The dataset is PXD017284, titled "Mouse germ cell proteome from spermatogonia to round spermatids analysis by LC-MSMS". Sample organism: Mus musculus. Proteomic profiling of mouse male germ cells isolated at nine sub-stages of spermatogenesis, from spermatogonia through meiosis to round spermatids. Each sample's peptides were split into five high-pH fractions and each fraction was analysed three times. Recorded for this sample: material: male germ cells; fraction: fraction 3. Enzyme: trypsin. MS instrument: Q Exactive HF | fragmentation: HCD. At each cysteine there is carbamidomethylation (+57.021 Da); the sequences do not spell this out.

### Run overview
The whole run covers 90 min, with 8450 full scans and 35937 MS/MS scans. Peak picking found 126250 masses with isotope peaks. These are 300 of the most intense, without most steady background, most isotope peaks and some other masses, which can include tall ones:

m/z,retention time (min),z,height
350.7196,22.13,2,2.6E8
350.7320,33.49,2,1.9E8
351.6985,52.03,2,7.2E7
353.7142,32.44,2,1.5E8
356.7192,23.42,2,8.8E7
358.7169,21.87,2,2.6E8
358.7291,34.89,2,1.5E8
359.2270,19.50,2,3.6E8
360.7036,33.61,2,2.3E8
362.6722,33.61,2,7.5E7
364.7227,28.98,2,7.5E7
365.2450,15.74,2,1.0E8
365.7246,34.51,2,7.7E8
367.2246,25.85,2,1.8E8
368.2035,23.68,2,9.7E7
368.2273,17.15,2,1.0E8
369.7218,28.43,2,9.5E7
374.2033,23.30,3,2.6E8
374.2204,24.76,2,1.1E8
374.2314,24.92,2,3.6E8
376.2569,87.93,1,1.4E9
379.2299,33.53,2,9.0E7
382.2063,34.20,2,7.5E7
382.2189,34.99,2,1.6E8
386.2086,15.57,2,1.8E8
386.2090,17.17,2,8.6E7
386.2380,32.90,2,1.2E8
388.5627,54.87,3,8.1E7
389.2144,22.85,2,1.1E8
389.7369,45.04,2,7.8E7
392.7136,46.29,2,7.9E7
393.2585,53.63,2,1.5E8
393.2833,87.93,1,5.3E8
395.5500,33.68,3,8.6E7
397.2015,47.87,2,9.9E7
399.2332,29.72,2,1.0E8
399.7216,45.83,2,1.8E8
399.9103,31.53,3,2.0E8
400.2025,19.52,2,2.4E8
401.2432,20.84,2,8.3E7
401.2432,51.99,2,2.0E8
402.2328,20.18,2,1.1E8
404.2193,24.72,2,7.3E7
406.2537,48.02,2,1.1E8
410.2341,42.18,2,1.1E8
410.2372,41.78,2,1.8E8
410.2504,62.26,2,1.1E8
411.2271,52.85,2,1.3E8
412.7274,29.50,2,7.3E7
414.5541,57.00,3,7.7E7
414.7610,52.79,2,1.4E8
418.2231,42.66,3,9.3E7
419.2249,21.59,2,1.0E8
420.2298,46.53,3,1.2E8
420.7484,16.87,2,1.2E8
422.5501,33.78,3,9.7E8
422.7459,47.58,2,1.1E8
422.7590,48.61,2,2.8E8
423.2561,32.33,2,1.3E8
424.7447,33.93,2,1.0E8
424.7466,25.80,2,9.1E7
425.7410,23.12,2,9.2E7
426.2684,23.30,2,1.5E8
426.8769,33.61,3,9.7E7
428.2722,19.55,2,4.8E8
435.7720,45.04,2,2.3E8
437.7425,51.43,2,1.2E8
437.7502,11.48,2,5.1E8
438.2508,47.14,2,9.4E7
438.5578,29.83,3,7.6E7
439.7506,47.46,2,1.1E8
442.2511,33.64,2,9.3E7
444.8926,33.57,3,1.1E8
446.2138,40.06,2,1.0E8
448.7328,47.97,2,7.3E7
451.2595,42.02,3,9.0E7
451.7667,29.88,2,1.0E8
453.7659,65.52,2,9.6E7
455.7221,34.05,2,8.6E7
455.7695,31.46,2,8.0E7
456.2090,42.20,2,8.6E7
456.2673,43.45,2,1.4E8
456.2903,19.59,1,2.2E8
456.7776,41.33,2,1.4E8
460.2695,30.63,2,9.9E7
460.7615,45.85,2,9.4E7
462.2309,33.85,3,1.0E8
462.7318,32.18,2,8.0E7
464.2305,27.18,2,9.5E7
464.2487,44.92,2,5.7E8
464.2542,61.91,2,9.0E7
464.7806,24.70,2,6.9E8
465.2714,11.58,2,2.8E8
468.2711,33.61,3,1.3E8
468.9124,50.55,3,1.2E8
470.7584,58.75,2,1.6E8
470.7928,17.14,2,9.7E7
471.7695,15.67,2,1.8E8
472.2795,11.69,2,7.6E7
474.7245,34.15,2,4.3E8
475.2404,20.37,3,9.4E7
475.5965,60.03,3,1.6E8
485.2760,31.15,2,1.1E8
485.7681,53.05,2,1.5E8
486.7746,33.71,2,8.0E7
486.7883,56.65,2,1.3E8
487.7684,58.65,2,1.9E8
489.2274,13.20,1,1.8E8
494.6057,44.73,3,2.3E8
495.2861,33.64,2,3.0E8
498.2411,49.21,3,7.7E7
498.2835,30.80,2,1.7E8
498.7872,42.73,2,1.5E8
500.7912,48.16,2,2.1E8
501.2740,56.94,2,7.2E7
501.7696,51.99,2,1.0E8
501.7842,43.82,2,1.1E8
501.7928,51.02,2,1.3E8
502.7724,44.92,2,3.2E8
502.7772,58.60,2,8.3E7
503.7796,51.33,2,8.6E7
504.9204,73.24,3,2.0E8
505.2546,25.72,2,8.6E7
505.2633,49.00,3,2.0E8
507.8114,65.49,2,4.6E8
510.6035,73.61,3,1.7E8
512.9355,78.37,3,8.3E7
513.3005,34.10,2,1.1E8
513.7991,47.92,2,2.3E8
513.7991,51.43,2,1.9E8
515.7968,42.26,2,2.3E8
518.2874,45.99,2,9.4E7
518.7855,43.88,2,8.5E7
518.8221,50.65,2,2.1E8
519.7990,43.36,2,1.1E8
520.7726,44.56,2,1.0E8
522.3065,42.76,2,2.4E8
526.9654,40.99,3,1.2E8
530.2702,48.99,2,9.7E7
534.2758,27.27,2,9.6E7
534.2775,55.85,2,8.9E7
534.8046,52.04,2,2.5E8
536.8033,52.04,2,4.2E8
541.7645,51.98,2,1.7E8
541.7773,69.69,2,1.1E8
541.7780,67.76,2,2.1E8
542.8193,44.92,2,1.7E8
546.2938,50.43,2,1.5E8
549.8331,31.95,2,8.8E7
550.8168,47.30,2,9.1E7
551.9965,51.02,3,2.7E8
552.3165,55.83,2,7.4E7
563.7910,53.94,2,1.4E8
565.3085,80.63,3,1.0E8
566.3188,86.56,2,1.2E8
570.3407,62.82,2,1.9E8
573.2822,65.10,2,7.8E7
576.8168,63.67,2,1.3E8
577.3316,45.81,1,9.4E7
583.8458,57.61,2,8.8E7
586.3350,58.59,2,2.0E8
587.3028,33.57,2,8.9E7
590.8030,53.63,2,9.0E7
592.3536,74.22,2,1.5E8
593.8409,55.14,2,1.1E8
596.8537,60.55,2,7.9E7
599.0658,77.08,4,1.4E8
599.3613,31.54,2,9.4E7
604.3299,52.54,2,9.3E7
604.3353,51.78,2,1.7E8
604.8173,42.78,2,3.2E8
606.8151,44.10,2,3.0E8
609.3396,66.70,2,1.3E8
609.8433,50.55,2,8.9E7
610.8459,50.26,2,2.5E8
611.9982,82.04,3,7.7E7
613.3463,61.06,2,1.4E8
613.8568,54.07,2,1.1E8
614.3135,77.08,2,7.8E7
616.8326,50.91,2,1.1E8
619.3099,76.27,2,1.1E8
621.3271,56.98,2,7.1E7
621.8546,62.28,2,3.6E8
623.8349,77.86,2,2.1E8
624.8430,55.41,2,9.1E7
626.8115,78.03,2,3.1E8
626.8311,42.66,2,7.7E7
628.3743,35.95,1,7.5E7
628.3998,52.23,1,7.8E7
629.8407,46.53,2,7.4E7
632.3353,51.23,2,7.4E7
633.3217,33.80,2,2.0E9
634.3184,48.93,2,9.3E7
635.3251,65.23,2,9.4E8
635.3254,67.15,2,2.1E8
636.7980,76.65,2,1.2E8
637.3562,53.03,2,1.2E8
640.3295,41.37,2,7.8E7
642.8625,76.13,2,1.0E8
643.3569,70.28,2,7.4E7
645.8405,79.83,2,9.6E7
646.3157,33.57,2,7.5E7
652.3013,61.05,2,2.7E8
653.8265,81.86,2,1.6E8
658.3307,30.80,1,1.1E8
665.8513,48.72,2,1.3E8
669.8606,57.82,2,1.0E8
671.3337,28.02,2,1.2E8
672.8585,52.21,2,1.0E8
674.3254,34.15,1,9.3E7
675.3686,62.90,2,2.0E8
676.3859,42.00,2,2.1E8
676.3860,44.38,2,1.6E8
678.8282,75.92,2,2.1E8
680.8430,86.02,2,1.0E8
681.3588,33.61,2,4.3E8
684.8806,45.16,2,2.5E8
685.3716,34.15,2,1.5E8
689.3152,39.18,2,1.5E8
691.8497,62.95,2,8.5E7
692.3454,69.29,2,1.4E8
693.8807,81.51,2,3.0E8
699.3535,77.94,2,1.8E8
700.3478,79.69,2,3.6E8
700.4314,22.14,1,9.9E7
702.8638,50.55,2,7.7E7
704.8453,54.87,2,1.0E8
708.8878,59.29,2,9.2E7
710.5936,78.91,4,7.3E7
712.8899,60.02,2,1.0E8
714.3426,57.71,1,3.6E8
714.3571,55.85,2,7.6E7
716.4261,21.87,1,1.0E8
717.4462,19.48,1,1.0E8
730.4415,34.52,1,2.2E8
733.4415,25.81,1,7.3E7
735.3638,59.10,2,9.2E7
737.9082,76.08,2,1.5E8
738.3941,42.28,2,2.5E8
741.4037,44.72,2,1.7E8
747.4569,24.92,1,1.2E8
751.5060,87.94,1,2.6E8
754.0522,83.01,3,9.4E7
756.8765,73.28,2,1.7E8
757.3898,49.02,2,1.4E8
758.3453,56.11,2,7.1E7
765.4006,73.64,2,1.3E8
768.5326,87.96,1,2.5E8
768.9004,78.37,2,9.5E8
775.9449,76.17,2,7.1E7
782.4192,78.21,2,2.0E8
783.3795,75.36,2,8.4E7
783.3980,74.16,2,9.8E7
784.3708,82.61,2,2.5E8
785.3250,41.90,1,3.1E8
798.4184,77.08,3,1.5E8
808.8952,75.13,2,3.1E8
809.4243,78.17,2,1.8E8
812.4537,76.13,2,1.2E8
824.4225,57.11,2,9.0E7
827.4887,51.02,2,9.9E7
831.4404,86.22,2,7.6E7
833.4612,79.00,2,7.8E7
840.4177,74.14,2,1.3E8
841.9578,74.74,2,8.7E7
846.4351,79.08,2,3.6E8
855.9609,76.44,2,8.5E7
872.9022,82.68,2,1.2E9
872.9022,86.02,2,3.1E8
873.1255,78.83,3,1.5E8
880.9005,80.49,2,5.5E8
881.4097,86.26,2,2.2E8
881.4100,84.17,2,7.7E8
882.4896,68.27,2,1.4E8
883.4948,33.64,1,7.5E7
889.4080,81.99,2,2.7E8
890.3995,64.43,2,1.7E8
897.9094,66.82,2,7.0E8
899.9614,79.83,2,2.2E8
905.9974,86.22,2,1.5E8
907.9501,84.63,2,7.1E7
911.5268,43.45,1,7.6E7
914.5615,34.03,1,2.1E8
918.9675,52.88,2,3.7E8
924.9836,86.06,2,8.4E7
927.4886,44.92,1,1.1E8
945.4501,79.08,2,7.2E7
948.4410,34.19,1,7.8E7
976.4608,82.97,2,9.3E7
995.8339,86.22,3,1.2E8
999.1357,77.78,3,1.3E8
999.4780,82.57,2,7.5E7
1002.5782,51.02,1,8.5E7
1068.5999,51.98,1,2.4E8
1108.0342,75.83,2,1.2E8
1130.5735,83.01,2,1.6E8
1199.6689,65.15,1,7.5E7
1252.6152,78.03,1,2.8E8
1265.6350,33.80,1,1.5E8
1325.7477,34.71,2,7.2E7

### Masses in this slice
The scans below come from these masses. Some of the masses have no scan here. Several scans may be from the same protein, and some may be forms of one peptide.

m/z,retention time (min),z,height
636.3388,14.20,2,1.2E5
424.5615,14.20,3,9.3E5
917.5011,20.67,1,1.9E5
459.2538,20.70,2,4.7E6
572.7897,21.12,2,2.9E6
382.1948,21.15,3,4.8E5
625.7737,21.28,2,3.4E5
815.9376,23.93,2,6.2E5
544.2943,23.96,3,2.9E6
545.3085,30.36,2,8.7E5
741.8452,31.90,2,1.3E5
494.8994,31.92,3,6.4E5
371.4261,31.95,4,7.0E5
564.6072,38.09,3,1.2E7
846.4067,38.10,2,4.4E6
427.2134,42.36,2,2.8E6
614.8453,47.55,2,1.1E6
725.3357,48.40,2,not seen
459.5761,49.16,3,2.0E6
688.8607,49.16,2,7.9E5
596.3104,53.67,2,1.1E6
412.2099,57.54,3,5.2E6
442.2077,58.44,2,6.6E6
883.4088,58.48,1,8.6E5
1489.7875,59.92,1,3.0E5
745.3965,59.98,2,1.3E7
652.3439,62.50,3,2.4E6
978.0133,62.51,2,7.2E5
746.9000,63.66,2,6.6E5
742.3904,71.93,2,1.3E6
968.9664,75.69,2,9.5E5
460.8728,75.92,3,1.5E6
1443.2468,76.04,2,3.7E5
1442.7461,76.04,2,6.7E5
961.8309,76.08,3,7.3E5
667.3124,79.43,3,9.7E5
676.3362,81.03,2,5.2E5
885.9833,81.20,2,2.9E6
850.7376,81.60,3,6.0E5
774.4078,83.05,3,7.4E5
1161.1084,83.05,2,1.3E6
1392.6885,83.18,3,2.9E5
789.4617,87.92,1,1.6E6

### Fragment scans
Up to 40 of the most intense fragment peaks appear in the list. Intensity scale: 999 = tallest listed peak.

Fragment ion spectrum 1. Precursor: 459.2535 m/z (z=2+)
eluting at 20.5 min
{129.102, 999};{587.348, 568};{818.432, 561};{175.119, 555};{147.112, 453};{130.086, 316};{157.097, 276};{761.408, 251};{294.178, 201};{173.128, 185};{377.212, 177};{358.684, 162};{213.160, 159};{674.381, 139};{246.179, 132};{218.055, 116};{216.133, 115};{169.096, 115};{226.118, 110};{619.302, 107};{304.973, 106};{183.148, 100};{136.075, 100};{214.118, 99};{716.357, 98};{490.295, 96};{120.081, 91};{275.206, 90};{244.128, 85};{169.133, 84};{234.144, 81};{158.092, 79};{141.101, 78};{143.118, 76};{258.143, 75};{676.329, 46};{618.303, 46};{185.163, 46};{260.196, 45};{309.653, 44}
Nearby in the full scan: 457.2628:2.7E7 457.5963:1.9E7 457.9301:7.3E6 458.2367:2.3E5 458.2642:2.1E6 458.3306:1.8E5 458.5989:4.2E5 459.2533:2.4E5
Likeliest peptide: VGSSPITTR
ID confidence: high, 99%
Protein: DNA helicase MCM8 (Mcm8, Q9CWV1)
Peak labels:
y1: 175.119
y3: 377.212
y4: 490.295
y5: 587.348
y5^2: 294.178
y6: 674.381
y7: 761.408
y8: 818.432
b2: 157.097
b3: 244.128
y1-17: 158.092
b3-18: 226.118
a2: 129.102
a3: 216.133

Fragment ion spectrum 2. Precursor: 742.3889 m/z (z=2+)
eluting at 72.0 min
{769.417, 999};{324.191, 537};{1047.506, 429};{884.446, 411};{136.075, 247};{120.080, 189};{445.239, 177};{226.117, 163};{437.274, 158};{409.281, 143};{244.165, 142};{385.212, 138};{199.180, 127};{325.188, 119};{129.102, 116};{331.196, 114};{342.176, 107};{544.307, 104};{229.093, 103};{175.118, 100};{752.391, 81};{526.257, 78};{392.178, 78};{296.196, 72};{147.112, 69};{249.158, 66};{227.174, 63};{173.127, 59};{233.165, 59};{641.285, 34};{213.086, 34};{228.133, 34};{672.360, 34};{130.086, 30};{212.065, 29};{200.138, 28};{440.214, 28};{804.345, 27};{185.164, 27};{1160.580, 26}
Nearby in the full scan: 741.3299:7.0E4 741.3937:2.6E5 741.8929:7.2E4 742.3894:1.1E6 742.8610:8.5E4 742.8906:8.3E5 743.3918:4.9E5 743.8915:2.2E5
Likeliest peptide: (pyro)-QVLLYDPQVNSPK
ID confidence: high, 99%
Protein: Cullin-5 (Cul5, Q9D5V5)
Peak labels:
y1: 147.112
y2: 244.165
y3: 331.196
y4: 445.239
y5: 544.307
y6: 672.360
y7: 769.417
y7^2: 385.212
y8: 884.446
y9: 1047.506
y10: 1160.580
b3: 324.191
b4: 437.274
y1-18: 129.102
y1-17: 130.086
y7-17: 752.391
a3: 296.196
a4: 409.281
int(LL-28): 199.180
int(QV-28): 200.138
int(DP): 213.086
int(PQ): 226.117
int(LL): 227.174
int(QV): 228.133
int(PQV): 325.188
int(QVN): 342.176
int(LYD): 392.178
int(DPQV): 440.214
int(PQVNS): 526.257
imm(Y): 136.075

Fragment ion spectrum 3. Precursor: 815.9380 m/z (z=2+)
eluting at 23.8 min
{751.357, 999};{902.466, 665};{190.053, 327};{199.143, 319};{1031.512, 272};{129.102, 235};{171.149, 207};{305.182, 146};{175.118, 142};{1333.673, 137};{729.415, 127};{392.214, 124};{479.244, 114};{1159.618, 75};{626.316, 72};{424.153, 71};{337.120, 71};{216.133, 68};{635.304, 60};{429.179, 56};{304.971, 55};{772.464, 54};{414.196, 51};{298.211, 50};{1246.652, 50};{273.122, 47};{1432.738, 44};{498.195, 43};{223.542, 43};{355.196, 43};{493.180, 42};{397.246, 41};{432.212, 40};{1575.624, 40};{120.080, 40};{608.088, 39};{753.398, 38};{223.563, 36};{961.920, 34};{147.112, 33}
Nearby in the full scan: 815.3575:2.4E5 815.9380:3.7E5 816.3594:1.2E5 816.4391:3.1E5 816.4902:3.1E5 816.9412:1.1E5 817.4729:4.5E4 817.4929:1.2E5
Likeliest peptide: VVVSSKEPAVSANSTR
ID confidence: high, 99%
Protein: WD repeat and HMG-box DNA-binding protein 1 (Wdhd1, P59328)
Peak labels:
y1: 175.118
y6: 635.304
y9: 902.466
y10: 1031.512
y11: 1159.618
y12: 1246.652
y13: 1333.673
y14: 1432.738
b2: 199.143
b3: 298.211
b7: 729.415
a2: 171.149
int(SK): 216.133
int(KEP): 355.196
int(SSKE): 432.212

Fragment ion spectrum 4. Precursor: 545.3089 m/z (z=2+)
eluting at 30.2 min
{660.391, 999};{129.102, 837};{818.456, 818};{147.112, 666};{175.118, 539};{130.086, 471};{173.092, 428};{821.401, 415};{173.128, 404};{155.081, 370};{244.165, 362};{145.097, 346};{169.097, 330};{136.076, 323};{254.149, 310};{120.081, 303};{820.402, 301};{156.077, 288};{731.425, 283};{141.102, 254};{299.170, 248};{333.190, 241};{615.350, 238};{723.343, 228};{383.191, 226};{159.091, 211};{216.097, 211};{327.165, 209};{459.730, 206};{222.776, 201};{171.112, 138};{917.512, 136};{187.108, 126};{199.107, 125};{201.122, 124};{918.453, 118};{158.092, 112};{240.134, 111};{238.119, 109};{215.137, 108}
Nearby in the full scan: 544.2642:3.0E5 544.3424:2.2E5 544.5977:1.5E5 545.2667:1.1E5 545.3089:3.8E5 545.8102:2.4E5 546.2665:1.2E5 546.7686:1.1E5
Likeliest peptide: ATVSAPTTTLK
ID confidence: high, 99%
Protein: AP-4 complex subunit epsilon-1 (Ap4e1, Q80V94)
Peak labels:
y1: 147.112
y6: 660.391
y7: 731.425
y8: 818.456
b2: 173.092
y1-18: 129.102
y1-17: 130.086
b2-18: 155.081
b3-18: 254.149
a2: 145.097
a3: 244.165
int(AP-28): 141.102
int(AP): 169.097
int(PT-28): 171.112
int(TV-28): 173.128
int(VS): 187.108
int(PT): 199.107
int(TV): 201.122
int(TL): 215.137

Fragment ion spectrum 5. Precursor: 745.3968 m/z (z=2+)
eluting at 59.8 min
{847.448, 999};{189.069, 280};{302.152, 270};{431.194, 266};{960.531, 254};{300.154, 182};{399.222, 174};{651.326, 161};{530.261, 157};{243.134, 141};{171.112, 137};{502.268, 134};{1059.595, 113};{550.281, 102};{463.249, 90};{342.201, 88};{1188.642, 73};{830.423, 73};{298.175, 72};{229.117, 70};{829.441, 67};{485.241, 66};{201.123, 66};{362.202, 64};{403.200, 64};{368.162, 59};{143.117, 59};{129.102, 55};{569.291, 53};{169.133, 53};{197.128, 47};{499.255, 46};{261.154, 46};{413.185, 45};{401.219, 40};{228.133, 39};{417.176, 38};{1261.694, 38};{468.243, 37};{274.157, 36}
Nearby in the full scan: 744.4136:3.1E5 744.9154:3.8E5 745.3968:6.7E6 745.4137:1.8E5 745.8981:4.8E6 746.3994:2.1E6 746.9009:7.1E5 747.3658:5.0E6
Likeliest peptide: MGLEVIPVTSTTNK
ID confidence: high, 99%
Protein: Pre-mRNA 3'-end-processing factor FIP1 (Fip1l1, Q9D824)
Peak labels:
y2: 261.154
y3: 362.202
y4: 463.249
y5: 550.281
y6: 651.326
y8: 847.448
y9: 960.531
y10: 1059.595
y11: 1188.642
b2: 189.069
b3: 302.152
b4: 431.194
b5: 530.261
y1-18: 129.102
y8-18: 829.441
y8-17: 830.423
b4-18: 413.185
a3: 274.157
a4: 403.200
a5: 502.268
int(GL-28): 143.117
int(PV-28): 169.133
int(GL): 171.112
int(PV): 197.128
int(VT): 201.123
int(EV): 229.117
int(LE): 243.134
int(PVT): 298.175
int(GLE): 300.154
int(LEV): 342.201
int(GLEV): 399.222

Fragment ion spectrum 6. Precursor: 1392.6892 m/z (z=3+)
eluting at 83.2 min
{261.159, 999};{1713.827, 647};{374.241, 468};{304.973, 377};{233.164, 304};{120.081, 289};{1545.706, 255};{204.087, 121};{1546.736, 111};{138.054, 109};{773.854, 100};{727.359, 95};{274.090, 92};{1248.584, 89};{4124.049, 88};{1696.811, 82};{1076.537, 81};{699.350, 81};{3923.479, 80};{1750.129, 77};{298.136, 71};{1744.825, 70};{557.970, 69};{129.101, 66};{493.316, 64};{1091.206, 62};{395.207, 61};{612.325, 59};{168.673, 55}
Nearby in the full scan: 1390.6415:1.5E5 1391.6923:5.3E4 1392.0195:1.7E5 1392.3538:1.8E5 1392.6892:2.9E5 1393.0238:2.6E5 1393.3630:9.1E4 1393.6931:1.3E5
Likeliest peptide: no confident match

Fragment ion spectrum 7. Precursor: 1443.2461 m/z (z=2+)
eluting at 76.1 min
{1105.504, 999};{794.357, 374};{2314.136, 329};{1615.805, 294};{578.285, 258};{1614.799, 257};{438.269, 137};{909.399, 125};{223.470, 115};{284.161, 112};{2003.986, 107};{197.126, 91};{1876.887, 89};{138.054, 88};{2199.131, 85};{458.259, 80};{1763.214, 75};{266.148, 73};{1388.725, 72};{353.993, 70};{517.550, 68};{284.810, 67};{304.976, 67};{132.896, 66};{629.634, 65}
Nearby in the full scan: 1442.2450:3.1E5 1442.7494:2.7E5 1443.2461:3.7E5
Likeliest peptide: LSTVVAPVIQSSSPEGLIPVDTDSASASR isolated at M+2
ID confidence: fairly high, 85%
Protein: tRNA (32-2'-O)-methyltransferase regulator THADA (Thada, A8C756)
Peak labels:
y6: 578.285
y8: 794.357
y9: 909.399
y11: 1105.504
y14: 1388.725
y16: 1614.799
y20: 2003.986
b3-18: 284.161
int(PVIQ): 438.269
y16 iso1: 1615.805

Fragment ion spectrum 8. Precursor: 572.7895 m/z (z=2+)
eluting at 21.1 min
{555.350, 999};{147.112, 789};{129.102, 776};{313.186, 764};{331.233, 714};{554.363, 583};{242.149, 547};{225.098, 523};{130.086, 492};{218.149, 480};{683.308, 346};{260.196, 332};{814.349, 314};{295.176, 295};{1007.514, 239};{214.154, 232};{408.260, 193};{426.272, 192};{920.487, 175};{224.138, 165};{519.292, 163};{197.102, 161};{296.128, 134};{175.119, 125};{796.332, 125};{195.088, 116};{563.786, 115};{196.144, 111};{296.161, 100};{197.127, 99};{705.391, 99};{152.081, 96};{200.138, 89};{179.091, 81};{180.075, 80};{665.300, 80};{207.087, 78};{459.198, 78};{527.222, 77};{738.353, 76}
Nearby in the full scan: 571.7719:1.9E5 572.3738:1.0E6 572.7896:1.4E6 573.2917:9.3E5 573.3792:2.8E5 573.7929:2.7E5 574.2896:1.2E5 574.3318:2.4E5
Likeliest peptide: HSSQSVGMLAK
ID confidence: high, 99%
Protein: Folliculin-interacting protein 1 (Fnip1, Q68FD7)
Peak labels:
y1: 147.112
y2: 218.149
y3: 331.233
y5: 519.292
y7: 705.391
y9: 920.487
y10: 1007.514
b2: 225.098
b5: 527.222
b7: 683.308
b8: 814.349
y1-18: 129.102
y1-17: 130.086
y2-18: 200.138
b2-18: 207.087
b7-18: 665.300
b8-18: 796.332
a2: 197.102
precursor-18^2: 563.786

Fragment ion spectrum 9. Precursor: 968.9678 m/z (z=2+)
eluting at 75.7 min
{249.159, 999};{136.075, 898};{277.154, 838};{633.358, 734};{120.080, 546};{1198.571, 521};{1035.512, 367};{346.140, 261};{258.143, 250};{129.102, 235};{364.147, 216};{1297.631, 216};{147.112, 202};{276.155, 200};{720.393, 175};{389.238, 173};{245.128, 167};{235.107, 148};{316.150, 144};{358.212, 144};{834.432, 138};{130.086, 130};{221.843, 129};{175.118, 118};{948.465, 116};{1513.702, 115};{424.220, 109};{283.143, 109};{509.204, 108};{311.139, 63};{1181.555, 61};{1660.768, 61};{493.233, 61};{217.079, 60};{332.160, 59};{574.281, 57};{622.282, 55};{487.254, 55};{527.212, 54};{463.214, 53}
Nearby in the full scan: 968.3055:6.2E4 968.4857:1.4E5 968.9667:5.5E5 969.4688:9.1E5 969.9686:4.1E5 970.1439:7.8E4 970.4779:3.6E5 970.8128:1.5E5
Likeliest peptide: LYFSEVYSNNSPFIEK
ID confidence: high, 99%
Protein: DNA helicase MCM8 (Mcm8, Q9CWV1)
Peak labels:
y1: 147.112
y2: 276.155
y3: 389.238
y5: 633.358
y6: 720.393
y7: 834.432
y8: 948.465
y9: 1035.512
y10: 1198.571
y11: 1297.631
y13: 1513.702
y14: 1660.768
b2: 277.154
b3: 424.220
y1-18: 129.102
y1-17: 130.086
y2-18: 258.143
y10-17: 1181.555
b5-18: 622.282
a2: 249.159
int(SE): 217.079
int(FS): 235.107
int(PF): 245.128
int(YF-28): 283.143
int(YF): 311.139
int(SEV): 316.150
int(SPF): 332.160
int(FSE-18): 346.140
int(PFI): 358.212
int(FSE): 364.147
int(FSEV): 463.214
int(PFIE): 487.254
int(YFSE): 527.212
imm(F): 120.080
imm(Y): 136.075

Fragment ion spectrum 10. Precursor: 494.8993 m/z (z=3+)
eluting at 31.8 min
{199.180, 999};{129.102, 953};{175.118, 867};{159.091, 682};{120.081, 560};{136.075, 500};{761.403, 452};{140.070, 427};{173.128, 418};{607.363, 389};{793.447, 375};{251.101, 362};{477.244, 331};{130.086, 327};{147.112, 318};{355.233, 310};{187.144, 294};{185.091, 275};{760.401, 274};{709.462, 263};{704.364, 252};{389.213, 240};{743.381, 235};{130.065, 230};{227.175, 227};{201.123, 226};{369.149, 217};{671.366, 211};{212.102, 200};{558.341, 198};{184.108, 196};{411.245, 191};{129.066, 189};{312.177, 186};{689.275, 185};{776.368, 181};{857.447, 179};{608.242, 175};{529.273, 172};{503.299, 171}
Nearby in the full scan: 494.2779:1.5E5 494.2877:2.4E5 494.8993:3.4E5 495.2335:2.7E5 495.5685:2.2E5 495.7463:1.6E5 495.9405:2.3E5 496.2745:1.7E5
Likeliest peptide: QTSDGHWLM(ox)VHR
ID confidence: fairly high, 90%
Protein: Copine-3 (Cpne3, Q8BT60)
Peak labels:
y1: 175.118
y2: 312.177
y3: 411.245
y5: 671.366
y6: 857.447
y5-64: 607.363
y6-64: 793.447
b2-18: 212.102
b6-18: 608.242
imm(W): 159.091

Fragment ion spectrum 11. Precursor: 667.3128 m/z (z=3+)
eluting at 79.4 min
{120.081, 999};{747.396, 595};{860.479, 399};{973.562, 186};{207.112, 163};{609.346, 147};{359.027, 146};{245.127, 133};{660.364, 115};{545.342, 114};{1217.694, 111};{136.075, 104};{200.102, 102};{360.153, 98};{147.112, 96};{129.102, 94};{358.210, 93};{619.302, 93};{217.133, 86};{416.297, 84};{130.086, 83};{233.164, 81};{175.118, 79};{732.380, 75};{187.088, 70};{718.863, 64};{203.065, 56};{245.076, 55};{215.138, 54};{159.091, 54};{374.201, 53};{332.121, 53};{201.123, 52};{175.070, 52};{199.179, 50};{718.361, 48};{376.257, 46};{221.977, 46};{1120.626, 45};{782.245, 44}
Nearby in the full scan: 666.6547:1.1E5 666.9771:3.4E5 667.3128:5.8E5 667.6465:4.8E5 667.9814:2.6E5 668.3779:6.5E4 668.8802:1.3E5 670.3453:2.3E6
Likeliest peptide: (ac)-M(ox)NYM(ox)PGTASLIEDIDKK
ID confidence: low, 50%
Protein: U6 snRNA-associated Sm-like protein LSm1 (Lsm1, Q8VC85), if the peptide is right
Peak labels:
y1: 147.112
y6: 747.396
y6^2: 374.201
y7: 860.479
y8: 973.562
y1-18: 129.102
y1-17: 130.086
imm(Y): 136.075

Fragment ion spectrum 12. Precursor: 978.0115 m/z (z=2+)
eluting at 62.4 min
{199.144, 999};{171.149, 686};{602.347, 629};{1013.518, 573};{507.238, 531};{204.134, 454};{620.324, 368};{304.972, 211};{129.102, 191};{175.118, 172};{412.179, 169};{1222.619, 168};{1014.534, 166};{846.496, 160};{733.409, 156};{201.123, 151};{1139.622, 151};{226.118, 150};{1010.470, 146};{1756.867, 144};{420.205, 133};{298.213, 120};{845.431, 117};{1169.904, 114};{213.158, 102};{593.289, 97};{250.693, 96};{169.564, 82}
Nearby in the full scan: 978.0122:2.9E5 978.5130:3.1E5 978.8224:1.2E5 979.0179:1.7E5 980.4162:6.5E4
Likeliest peptide: VVVTGDNMGHVILLSTDGK
ID confidence: high, 99%
Protein: DNA damage-binding protein 2 (Ddb2, Q99J79)
Peak labels:
y2: 204.134
y4: 420.205
y5: 507.238
y6: 620.324
y7: 733.409
y8: 846.496
y11: 1139.622
y17: 1756.867
b2: 199.144
b3: 298.213
b10: 1010.470
b12: 1222.619
y1-18: 129.102
a2: 171.149
int(VT): 201.123
int(VI): 213.158

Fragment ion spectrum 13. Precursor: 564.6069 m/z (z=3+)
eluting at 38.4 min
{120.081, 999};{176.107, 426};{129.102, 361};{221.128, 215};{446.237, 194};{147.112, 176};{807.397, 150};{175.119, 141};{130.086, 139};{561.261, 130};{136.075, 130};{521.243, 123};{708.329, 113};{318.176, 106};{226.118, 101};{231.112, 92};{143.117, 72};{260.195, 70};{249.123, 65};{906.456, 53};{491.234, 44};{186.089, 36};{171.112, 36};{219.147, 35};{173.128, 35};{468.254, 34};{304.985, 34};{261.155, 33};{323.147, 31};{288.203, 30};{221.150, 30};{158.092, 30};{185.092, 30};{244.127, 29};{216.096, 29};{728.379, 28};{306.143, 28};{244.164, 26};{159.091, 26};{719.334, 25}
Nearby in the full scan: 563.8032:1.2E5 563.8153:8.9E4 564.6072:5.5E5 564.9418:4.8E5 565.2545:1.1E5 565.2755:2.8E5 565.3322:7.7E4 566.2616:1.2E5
Likeliest peptide: FTTNANHVVFN(deam)GAGNK
ID confidence: high, 99%
Protein: WD repeat and HMG-box DNA-binding protein 1 (Wdhd1, P59328)
Peak labels:
y1: 147.112
y2: 261.155
y3: 318.176
y5: 446.237
y6: 561.261
y7: 708.329
y8: 807.397
y9: 906.456
b2: 249.123
y1-18: 129.102
y1-17: 130.086
y2-17: 244.127
b2-18: 231.112
a2: 221.128
int(TN): 216.096
int(ANH): 323.147
imm(F): 120.081

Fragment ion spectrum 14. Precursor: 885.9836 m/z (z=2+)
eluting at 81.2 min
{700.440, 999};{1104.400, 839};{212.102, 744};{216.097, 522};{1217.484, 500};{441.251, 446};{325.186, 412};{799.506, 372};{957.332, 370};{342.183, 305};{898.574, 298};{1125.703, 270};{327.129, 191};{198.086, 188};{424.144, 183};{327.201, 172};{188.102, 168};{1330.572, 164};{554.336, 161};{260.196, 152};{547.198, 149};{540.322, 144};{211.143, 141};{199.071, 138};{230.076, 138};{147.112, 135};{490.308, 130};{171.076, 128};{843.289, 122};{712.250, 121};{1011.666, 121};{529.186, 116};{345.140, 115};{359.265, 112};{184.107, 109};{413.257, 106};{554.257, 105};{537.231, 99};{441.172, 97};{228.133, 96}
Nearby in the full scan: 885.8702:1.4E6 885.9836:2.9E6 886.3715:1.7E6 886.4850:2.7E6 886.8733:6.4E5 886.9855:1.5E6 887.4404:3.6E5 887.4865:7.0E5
Likeliest peptide: NTESDVNLVVPLMVIK
ID confidence: high, 99%
Protein: Cap-specific mRNA (nucleoside-2'-O-)-methyltransferase 1 (Cmtr1, Q9DBC3)
Peak labels:
y1: 147.112
y2: 260.196
y3: 359.265
y4: 490.308
y6: 700.440
y7: 799.506
y8: 898.574
y9: 1011.666
y10: 1125.703
b2: 216.097
b3: 345.140
b5: 547.198
b2-18: 198.086
b2-17: 199.071
b3-18: 327.129
b5-18: 529.186
a2: 188.102
int(PL): 211.143
int(NL): 228.133
int(VNL): 327.201
int(PLM): 342.183
int(VPLM): 441.251
int(PLMVI): 554.336

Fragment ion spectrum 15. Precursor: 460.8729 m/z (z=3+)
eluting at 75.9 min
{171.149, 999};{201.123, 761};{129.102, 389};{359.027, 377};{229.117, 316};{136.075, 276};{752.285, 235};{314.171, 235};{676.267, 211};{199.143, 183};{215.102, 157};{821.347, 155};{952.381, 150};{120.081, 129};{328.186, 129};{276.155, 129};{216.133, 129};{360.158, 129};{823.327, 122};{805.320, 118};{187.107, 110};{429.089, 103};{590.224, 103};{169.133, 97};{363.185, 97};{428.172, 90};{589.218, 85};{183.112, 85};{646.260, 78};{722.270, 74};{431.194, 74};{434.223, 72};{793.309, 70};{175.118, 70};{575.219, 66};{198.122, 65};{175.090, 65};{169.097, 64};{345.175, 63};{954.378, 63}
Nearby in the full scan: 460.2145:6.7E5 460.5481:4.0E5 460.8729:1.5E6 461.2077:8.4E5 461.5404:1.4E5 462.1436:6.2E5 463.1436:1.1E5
Likeliest peptide: unknown

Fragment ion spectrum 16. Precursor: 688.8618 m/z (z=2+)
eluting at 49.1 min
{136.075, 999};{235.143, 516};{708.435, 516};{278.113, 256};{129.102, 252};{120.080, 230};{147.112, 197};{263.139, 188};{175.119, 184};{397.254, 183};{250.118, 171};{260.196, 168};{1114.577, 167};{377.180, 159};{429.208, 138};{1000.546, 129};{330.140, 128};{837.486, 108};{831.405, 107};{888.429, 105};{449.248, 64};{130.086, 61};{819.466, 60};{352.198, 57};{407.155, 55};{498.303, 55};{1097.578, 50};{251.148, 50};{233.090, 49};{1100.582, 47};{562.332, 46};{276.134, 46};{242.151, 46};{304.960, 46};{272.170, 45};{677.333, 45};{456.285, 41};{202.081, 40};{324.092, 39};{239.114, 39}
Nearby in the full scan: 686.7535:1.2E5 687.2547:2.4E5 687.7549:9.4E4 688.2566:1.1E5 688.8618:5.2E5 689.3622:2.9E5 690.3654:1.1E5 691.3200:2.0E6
Likeliest peptide: VYNYEPLTHLK
ID confidence: high, 99%
Protein: DNA helicase MCM8 (Mcm8, Q9CWV1)
Peak labels:
y1: 147.112
y2: 260.196
y3: 397.254
y4: 498.303
y6: 708.435
y7: 837.486
y8: 1000.546
y9: 1114.577
b2: 263.139
b3: 377.180
y1-18: 129.102
y1-17: 130.086
y7-18: 819.466
a2: 235.143
int(TH): 239.114
int(YN-28): 250.118
int(HL): 251.148
int(YN): 278.113
int(LTH): 352.198
int(NYE): 407.155
int(PLTH): 449.248
int(PLTHL): 562.332
imm(Y): 136.075

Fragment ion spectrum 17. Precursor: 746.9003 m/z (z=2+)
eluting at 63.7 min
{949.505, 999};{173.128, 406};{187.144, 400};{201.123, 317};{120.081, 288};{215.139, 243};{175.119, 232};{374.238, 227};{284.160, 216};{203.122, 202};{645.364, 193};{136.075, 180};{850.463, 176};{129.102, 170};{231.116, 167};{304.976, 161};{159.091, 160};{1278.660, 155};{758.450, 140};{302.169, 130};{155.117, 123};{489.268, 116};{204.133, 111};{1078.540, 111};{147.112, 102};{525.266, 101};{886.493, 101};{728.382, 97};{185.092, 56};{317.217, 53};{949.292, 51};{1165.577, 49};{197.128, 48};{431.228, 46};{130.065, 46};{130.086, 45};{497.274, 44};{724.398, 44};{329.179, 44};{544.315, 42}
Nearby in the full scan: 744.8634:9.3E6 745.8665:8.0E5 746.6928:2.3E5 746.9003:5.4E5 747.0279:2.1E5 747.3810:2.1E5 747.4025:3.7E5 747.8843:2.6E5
Likeliest peptide: TLSLEPGASLYVSR
ID confidence: fairly high, 90%
Protein: Sorting nexin-16 (Snx16, Q8C080)
Peak labels:
y1: 175.119
y6: 724.398
y9: 949.505
y10: 1078.540
y12: 1278.660
b2: 215.139
b3: 302.169
b2-18: 197.128
b3-18: 284.160
a2: 187.144
int(LS-28): 173.128
int(LS): 201.123
int(GASL): 329.179
imm(Y): 136.075

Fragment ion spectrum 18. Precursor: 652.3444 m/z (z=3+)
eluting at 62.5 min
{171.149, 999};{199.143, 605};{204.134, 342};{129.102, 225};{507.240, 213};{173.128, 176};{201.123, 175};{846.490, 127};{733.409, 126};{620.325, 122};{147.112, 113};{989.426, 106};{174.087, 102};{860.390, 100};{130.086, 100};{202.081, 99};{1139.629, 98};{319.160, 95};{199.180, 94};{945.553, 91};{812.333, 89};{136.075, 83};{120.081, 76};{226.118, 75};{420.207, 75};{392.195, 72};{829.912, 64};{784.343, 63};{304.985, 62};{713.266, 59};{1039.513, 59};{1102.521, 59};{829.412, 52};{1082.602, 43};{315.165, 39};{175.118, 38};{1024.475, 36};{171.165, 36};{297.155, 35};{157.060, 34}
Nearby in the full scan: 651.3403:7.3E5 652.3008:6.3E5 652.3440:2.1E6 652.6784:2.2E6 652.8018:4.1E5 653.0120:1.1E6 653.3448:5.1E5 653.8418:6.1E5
Same neutral mass as scan 12, at another charge and at about the same time. Shared peaks include scan 12's b2, y2, y4, y5, y6, y7, y8 and y11.
Likeliest peptide: VVVTGDNMGHVILLSTDGK
ID confidence: high, 99%
Protein: DNA damage-binding protein 2 (Ddb2, Q99J79)
Peak labels:
y1: 147.112
y2: 204.134
y3: 319.160
y4: 420.207
y5: 507.240
y6: 620.325
y7: 733.409
y8: 846.490
y9: 945.553
y11: 1139.629
y16^2: 829.412
b2: 199.143
y1-18: 129.102
y1-17: 130.086
a2: 171.149
int(VT-28): 173.128
int(VT): 201.123
y16^2 iso1: 829.912
Likely interfering peptide: NSLESYAFNMK (2+, m/z 652.30): b2 202.081, b3 315.165, y3 392.195, y7 860.390, y9 1102.521

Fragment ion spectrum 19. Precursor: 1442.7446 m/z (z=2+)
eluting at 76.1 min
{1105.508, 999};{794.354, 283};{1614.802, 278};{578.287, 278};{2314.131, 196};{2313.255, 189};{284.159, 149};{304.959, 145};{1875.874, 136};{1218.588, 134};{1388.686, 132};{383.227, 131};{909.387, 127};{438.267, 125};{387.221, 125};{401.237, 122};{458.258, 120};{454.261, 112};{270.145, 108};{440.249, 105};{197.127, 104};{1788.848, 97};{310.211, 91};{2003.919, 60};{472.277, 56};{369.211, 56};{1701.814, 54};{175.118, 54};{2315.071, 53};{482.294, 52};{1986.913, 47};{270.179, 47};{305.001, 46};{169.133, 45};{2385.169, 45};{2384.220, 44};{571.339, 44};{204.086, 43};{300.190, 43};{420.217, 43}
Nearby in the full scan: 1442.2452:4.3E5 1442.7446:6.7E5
Likeliest peptide: LSTVVAPVIQSSSPEGLIPVDTDSASASR isolated at M+1
ID confidence: fairly high, 95%
Protein: tRNA (32-2'-O)-methyltransferase regulator THADA (Thada, A8C756)
Peak labels:
y1: 175.118
y4: 420.217
y6: 578.287
y8: 794.354
y9: 909.387
y11: 1105.508
y12: 1218.588
y14: 1388.686
y16: 1614.802
y17: 1701.814
y18: 1788.848
y19: 1875.874
y20: 2003.919
y24: 2384.220
b4: 401.237
b6: 571.339
y20-17: 1986.913
b3-18: 284.159
b4-18: 383.227
b5-18: 482.294
int(PV-28): 169.133
int(PV): 197.127
int(VVA): 270.179
int(TVV): 300.190
int(PVI): 310.211
int(STVV): 387.221
int(PVIQ): 438.267

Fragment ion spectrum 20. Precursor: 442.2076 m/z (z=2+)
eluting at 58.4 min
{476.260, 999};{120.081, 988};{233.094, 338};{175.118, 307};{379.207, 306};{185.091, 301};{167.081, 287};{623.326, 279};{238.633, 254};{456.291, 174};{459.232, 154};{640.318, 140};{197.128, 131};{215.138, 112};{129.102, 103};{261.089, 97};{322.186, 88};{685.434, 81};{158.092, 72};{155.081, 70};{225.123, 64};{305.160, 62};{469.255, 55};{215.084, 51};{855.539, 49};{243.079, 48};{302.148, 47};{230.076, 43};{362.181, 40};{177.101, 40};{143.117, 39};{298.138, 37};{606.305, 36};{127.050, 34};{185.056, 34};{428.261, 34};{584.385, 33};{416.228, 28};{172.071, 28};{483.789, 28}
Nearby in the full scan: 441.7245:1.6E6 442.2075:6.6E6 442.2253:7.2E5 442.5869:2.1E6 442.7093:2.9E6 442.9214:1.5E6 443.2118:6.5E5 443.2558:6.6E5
Likeliest peptide: EMFPGFR
ID confidence: high, 99%
Protein: Sorting nexin-16 (Snx16, Q8C080)
Peak labels:
y1: 175.118
y2: 322.186
y3: 379.207
y4: 476.260
y4^2: 238.633
y5: 623.326
b2: 261.089
y1-17: 158.092
y2-17: 305.160
y3-17: 362.181
y4-17: 459.232
y5-17: 606.305
b2-18: 243.079
a2: 233.094
int(PG): 155.081
int(FPG): 302.148
imm(F): 120.081

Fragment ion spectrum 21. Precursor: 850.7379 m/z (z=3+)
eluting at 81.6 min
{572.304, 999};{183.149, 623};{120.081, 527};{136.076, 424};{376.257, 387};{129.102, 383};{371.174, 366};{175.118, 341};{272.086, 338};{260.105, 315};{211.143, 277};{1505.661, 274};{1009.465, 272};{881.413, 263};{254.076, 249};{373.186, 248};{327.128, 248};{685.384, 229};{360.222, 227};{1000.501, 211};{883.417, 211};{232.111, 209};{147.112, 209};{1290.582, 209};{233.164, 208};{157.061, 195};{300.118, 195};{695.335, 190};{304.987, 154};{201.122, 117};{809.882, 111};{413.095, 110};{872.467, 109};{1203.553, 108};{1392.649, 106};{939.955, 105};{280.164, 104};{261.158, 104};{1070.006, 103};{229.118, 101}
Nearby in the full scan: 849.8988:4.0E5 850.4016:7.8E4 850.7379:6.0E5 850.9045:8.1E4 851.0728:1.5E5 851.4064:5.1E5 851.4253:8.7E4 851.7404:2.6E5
Likeliest peptide: SDPLCVLFLNTSGHQWYEVER
ID confidence: high, 99%
Protein: Copine-3 (Cpne3, Q8BT60)
Peak labels:
y1: 175.118
y5: 695.335
y6: 881.413
y7: 1009.465
y9: 1203.553
y10: 1290.582
y12: 1505.661
y13^2: 809.882
y14^2: 883.417
y15^2: 939.955
b3: 300.118
int(PLC): 371.174
int(LCV): 373.186
imm(F): 120.081
imm(Y): 136.076

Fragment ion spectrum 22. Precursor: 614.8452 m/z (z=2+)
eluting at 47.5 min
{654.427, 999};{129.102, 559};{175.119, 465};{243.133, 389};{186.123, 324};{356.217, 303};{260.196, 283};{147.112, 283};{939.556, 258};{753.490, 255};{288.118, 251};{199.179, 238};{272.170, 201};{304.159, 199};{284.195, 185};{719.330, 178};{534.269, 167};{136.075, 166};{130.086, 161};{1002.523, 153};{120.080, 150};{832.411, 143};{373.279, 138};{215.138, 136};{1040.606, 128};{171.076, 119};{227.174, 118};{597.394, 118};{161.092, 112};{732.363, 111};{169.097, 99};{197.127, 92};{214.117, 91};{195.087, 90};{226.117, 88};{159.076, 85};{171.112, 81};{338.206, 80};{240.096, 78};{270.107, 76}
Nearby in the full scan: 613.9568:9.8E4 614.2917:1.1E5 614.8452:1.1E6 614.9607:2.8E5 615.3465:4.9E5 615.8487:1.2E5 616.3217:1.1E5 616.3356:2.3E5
Likeliest peptide: ILGLLGKDDER
ID confidence: high, 99%
Protein: AP-4 complex subunit epsilon-1 (Ap4e1, Q80V94)
Peak labels:
y1: 175.119
y2: 304.159
y6: 719.330
y7: 832.411
y9: 1002.523
b2: 227.174
b3: 284.195
a2: 199.179

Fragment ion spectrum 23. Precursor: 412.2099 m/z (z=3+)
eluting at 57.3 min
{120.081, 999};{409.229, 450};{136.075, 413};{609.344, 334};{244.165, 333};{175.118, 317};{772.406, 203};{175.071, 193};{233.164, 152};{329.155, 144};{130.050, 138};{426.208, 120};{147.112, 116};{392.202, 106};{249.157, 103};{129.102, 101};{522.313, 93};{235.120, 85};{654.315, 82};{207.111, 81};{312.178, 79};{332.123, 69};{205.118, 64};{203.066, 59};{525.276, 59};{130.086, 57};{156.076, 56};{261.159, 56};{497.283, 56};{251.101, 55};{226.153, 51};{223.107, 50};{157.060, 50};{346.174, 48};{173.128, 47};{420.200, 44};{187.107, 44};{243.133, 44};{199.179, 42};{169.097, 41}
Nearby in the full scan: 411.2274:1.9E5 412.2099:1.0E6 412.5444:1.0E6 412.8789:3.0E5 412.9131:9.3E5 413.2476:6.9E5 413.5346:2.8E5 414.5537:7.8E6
Likeliest peptide: DSFLYSLPHR
ID confidence: high, 99%
Protein: DNA damage-binding protein 2 (Ddb2, Q99J79)
Peak labels:
y1: 175.118
y2: 312.178
y3: 409.229
y3^2: 205.118
y4: 522.313
y5: 609.344
y6: 772.406
b2: 203.066
y3-17: 392.202
b3-18: 332.123
a2: 175.071
int(YS-28): 223.107
int(FL-28): 233.164
int(PH): 235.120
int(YS): 251.101
int(FL): 261.159
imm(F): 120.081
imm(Y): 136.075

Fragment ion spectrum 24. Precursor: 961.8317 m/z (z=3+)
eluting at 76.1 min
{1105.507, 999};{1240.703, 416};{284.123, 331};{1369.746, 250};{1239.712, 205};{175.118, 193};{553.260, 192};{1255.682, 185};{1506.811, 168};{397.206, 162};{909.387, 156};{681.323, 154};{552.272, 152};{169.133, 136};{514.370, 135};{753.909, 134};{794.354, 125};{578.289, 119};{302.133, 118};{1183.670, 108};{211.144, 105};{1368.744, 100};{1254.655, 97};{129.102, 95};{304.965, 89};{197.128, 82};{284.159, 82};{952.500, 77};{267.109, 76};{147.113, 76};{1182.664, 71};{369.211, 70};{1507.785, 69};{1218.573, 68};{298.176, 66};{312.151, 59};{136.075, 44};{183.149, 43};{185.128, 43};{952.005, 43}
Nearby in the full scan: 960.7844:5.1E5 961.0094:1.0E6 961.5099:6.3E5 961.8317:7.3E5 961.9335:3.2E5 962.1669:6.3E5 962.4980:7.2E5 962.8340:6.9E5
Likeliest peptide: LSTVVAPVIQSSSPEGLIPVDTDSASASR
ID confidence: fairly high, 90%
Protein: tRNA (32-2'-O)-methyltransferase regulator THADA (Thada, A8C756)
Peak labels:
y1: 175.118
y6: 578.289
y8: 794.354
y9: 909.387
y11: 1105.507
y11^2: 553.260
y12: 1218.573
b12: 1182.664
b3-18: 284.159
int(PEG): 284.123
int(PVD): 312.151
int(PEGL): 397.206

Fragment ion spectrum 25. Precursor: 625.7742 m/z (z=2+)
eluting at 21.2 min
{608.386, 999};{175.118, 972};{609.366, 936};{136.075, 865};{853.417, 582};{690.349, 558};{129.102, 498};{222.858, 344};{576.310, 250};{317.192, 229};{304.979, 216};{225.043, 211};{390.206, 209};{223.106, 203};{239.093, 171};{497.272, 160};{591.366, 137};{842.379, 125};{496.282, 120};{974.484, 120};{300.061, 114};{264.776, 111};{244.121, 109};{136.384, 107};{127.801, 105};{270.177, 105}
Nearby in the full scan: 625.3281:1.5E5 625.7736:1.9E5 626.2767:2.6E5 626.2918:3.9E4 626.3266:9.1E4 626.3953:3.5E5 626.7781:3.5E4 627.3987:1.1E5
Likeliest peptide: YSM(ox)YNSVSQR
ID confidence: high, 99%
Protein: Cap-specific mRNA (nucleoside-2'-O-)-methyltransferase 1 (Cmtr1, Q9DBC3)
Peak labels:
y1: 175.118
y3: 390.206
y5: 576.310
y6: 690.349
y7: 853.417
a2: 223.106
imm(Y): 136.075

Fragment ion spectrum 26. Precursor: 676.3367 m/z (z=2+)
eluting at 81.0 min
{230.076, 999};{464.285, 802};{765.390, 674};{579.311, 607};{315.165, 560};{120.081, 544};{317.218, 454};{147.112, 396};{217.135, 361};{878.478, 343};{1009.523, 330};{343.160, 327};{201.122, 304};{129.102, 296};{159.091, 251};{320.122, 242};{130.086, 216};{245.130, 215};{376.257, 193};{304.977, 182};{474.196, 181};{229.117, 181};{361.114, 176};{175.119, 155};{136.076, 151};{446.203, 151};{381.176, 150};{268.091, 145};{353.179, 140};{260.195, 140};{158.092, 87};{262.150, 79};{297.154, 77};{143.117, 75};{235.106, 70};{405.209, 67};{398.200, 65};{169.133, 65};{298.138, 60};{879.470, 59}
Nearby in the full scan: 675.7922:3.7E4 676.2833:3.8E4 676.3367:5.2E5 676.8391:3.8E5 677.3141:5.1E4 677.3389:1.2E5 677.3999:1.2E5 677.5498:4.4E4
Likeliest peptide: GGDIMIWN(deam)FGIK
ID confidence: high, 99%
Protein: DNA damage-binding protein 2 (Ddb2, Q99J79)
Peak labels:
y1: 147.112
y2: 260.195
y3: 317.218
y4: 464.285
y5: 579.311
y6: 765.390
y7: 878.478
y8: 1009.523
b3: 230.076
b4: 343.160
b5: 474.196
y1-18: 129.102
y1-17: 130.086
a4: 315.165
a5: 446.203
int(DI-28): 201.122
int(IM-28): 217.135
int(DI): 229.117
int(IM): 245.130
int(N(deam)FG): 320.122
imm(F): 120.081
imm(W): 159.091

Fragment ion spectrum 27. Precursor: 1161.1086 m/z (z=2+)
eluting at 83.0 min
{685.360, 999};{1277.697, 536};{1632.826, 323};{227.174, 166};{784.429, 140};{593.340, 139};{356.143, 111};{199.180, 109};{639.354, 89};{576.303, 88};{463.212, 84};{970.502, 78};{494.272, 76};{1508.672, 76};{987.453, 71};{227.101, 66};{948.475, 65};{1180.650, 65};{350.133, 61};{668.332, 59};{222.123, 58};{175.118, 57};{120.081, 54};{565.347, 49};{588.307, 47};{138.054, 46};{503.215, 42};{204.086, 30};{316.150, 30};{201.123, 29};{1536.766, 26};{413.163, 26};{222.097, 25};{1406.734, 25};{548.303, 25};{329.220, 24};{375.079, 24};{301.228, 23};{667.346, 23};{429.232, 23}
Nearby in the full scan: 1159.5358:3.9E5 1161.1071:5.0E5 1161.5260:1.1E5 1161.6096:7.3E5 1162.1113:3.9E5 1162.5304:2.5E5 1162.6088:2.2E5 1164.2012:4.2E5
Likeliest peptide: LLLSDFPEEPPLWVPPSGTAR
ID confidence: high, 99%
Protein: Uncharacterized protein C9orf40 homolog (Q8VCE4)
Peak labels:
y1: 175.118
y6: 588.307
y7: 685.360
y8: 784.429
y9: 970.502
y11: 1180.650
y12: 1277.697
y12^2: 639.354
y13: 1406.734
y15: 1632.826
b2: 227.174
y7-18: 667.346
y7-17: 668.332
a2: 199.180
int(LS): 201.123
int(PE): 227.101
int(LSD): 316.150
int(SDF): 350.133
int(PEE): 356.143
int(LLSD): 429.232
int(PPLW): 494.272
int(FPEE): 503.215
int(PPLWV): 593.340
imm(F): 120.081

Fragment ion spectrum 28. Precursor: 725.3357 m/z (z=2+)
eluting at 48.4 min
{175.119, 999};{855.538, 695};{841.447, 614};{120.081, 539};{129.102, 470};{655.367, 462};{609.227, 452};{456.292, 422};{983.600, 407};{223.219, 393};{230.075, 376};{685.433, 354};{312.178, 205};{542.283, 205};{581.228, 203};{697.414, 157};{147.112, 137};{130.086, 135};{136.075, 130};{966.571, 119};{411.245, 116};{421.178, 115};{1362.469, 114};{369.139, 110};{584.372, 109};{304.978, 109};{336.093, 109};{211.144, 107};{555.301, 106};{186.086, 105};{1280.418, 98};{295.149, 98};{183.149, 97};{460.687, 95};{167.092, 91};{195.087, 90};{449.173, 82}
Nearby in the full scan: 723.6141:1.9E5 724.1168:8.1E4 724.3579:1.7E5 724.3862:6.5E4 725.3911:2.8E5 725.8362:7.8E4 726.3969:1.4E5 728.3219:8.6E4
Against scan 10, the neutral mass is about 33.02 Da lighter. Shared peaks include scan 10's y1, y2 and y3.
Likeliest peptide: (pyro)-QTSDGHWLMVHR
ID confidence: high, 99%
Protein: Copine-3 (Cpne3, Q8BT60)
Peak labels:
y1: 175.119
y2: 312.178
y3: 411.245
y4: 542.283
y5: 655.367
y6: 841.447
b6: 609.227
y2-17: 295.149
a6: 581.228

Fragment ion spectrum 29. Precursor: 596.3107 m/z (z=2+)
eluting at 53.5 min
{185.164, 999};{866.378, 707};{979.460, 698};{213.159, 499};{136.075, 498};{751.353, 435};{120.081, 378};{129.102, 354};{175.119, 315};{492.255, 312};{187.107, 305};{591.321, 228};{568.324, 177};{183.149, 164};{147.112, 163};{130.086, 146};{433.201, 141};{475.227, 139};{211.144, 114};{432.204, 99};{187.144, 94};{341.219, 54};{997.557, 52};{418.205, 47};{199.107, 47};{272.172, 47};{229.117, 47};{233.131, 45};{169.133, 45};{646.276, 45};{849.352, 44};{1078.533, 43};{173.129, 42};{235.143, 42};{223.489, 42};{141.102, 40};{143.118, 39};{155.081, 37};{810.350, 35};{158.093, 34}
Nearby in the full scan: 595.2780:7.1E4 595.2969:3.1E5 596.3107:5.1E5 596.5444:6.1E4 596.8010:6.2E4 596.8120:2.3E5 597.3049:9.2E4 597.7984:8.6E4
Likeliest peptide: LVLN(deam)CVGPYR
ID confidence: high, 99%
Protein: Saccharopine dehydrogenase-like oxidoreductase (Sccpdh, Q8R127)
Peak labels:
y1: 175.119
y4: 492.255
y5: 591.321
y6: 751.353
y7: 866.378
y8: 979.460
y9: 1078.533
b2: 213.159
y1-17: 158.093
y3-17: 418.205
y4-17: 475.227
y7-17: 849.352
a2: 185.164
int(GP): 155.081
int(LN(deam)): 229.117
imm(Y): 136.075

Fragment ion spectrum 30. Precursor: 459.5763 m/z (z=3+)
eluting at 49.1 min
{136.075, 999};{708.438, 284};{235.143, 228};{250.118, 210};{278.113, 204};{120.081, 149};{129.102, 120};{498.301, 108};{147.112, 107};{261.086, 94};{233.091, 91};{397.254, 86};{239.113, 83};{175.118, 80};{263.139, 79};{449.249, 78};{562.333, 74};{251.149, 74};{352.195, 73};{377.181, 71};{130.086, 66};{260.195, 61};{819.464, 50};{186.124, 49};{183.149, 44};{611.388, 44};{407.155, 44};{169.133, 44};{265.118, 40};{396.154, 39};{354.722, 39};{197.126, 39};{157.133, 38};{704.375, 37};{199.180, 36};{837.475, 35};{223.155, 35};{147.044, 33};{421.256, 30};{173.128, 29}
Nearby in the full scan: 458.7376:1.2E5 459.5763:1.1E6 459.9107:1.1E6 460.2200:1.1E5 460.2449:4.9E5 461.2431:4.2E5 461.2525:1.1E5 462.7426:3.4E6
Same neutral mass as scan 16, in a different charge state and at about the same time. Recurring here: that scan's b2, b3, y1, y2, y3, y4, y6 and y7.
Likeliest peptide: VYNYEPLTHLK
ID confidence: high, 99%
Protein: DNA helicase MCM8 (Mcm8, Q9CWV1)
Peak labels:
y1: 147.112
y2: 260.195
y3: 397.254
y4: 498.301
y5: 611.388
y6: 708.438
y6^2: 354.722
y7: 837.475
b2: 263.139
b3: 377.181
y1-18: 129.102
y1-17: 130.086
y7-18: 819.464
a2: 235.143
int(HL-28): 223.155
int(TH): 239.113
int(YN-28): 250.118
int(HL): 251.149
int(YN): 278.113
int(LTH): 352.195
int(NYE): 407.155
int(PLTH): 449.249
int(PLTHL): 562.333
imm(Y): 136.075

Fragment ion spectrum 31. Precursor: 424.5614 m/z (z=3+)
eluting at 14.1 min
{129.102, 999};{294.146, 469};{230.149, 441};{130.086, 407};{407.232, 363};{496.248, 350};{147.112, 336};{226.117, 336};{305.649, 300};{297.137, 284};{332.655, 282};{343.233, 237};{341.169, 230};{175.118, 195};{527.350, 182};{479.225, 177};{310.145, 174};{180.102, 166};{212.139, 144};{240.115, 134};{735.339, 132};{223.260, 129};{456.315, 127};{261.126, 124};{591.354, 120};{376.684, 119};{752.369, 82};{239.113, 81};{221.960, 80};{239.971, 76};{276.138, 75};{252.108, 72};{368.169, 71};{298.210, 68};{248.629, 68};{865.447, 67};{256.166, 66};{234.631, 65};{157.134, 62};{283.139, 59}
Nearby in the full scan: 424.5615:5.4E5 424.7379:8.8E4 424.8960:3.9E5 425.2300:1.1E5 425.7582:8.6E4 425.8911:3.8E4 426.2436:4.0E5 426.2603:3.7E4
Likeliest peptide: KETHNAAIIM(ox)K
ID confidence: high, 99%
Protein: Glia maturation factor beta (Gmfb, Q9CQI3)
Peak labels:
y1: 147.112
y2: 294.146
y3: 407.232
y5: 591.354
b3^2: 180.102
b4: 496.248
b4^2: 248.629
b5^2: 305.649
b6^2: 341.169
b7: 752.369
b7^2: 376.684
b8: 865.447
y1-18: 129.102
y1-17: 130.086
y2-18: 276.138
y3-64: 343.233
y4-64: 456.315
y5-64: 527.350
b4-17: 479.225
b4-17^2: 240.115
b5-17^2: 297.137
b6-17^2: 332.655
b7-17: 735.339
b7-17^2: 368.169
a2: 230.149
int(TH): 239.113
int(HN): 252.108
int(AAI): 256.166
int(IM(ox)): 261.126
int(AII): 298.210

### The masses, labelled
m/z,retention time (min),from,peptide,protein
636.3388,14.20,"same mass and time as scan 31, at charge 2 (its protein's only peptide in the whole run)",KETHNAAIIM(ox)K,Gmfb (rests on one peptide)
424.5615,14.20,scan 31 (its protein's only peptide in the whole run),KETHNAAIIM(ox)K,Gmfb (rests on one peptide)
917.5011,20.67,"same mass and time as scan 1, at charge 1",VGSSPITTR,Mcm8
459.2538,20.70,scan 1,VGSSPITTR,Mcm8
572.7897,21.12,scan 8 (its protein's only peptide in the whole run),HSSQSVGMLAK,Fnip1 (rests on one peptide)
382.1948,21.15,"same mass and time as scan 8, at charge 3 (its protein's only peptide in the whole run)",HSSQSVGMLAK,Fnip1 (rests on one peptide)
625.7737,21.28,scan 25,YSM(ox)YNSVSQR,Cmtr1
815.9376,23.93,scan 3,VVVSSKEPAVSANSTR,Wdhd1
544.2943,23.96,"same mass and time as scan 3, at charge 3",VVVSSKEPAVSANSTR,Wdhd1
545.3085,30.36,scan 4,ATVSAPTTTLK,Ap4e1
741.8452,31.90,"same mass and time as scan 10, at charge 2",QTSDGHWLM(ox)VHR,Cpne3
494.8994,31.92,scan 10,QTSDGHWLM(ox)VHR,Cpne3
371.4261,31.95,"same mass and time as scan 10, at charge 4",QTSDGHWLM(ox)VHR,Cpne3
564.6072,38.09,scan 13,FTTNANHVVFN(deam)GAGNK,Wdhd1
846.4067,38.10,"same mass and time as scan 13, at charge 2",FTTNANHVVFN(deam)GAGNK,Wdhd1
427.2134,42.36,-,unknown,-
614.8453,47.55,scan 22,ILGLLGKDDER,Ap4e1
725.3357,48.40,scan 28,(pyro)-QTSDGHWLMVHR,Cpne3
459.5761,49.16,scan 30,VYNYEPLTHLK,Mcm8
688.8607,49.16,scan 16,VYNYEPLTHLK,Mcm8
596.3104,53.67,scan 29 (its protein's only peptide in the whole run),LVLN(deam)CVGPYR,Sccpdh (rests on one peptide)
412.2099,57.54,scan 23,DSFLYSLPHR,Ddb2
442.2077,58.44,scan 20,EMFPGFR,Snx16
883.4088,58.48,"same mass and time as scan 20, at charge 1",EMFPGFR,Snx16
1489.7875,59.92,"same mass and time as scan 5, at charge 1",MGLEVIPVTSTTNK,Fip1l1
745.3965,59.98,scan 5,MGLEVIPVTSTTNK,Fip1l1
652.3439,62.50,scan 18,VVVTGDNMGHVILLSTDGK,Ddb2
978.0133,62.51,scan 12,VVVTGDNMGHVILLSTDGK,Ddb2
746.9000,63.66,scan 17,TLSLEPGASLYVSR,Snx16
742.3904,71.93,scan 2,(pyro)-QVLLYDPQVNSPK,Cul5
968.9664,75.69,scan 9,LYFSEVYSNNSPFIEK,Mcm8
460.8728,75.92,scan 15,unknown,-
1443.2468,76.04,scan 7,LSTVVAPVIQSSSPEGLIPVDTDSASASR isolated at M+2,Thada
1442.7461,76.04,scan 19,LSTVVAPVIQSSSPEGLIPVDTDSASASR isolated at M+1,Thada
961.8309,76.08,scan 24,LSTVVAPVIQSSSPEGLIPVDTDSASASR,Thada
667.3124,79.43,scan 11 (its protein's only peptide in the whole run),(ac)-M(ox)NYM(ox)PGTASLIEDIDKK (uncertain),"Lsm1, if the peptide is right (rests on one peptide)"
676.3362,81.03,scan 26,GGDIMIWN(deam)FGIK,Ddb2
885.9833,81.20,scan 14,NTESDVNLVVPLMVIK,Cmtr1
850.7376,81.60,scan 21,SDPLCVLFLNTSGHQWYEVER,Cpne3
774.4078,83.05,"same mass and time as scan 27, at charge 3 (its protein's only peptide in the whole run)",LLLSDFPEEPPLWVPPSGTAR,Uncharacterized protein C9orf40 homolog (Q8VCE4) (rests on one peptide)
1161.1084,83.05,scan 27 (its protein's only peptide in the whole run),LLLSDFPEEPPLWVPPSGTAR,Uncharacterized protein C9orf40 homolog (Q8VCE4) (rests on one peptide)
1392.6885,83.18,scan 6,unknown,-
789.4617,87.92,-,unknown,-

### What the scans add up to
- Scans 1, 9, 16 and 30: 3 peptides of DNA helicase MCM8 (Mcm8, Q9CWV1). These scans cover residues 73-88, 191-201 and 696-704 of its 833 residues.
- Scans 3 and 13: 2 peptides of WD repeat and HMG-box DNA-binding protein 1 (Wdhd1, P59328). These scans cover residues 93-108 and 907-922 of its 1117 residues.
- Scans 4 and 22: 2 peptides of AP-4 complex subunit epsilon-1 (Ap4e1, Q80V94). These scans cover residues 64-74 and 279-289 of its 1122 residues.
- Scans 10, 21 and 28: 2 peptides of Copine-3 (Cpne3, Q8BT60). These scans cover residues 27-47 and 168-179 of its 533 residues.
- Scans 12, 18, 23 and 26: 3 peptides of DNA damage-binding protein 2 (Ddb2, Q99J79). These scans cover residues 133-144, 215-233 and 279-288 of its 432 residues.
- Scans 14 and 25: 2 peptides of Cap-specific mRNA (nucleoside-2'-O-)-methyltransferase 1 (Cmtr1, Q9DBC3). These scans cover residues 83-92 and 471-486 of its 837 residues.
- Scans 17 and 20: 2 peptides of Sorting nexin-16 (Snx16, Q8C080). These scans cover residues 157-163 and 274-287 of its 344 residues.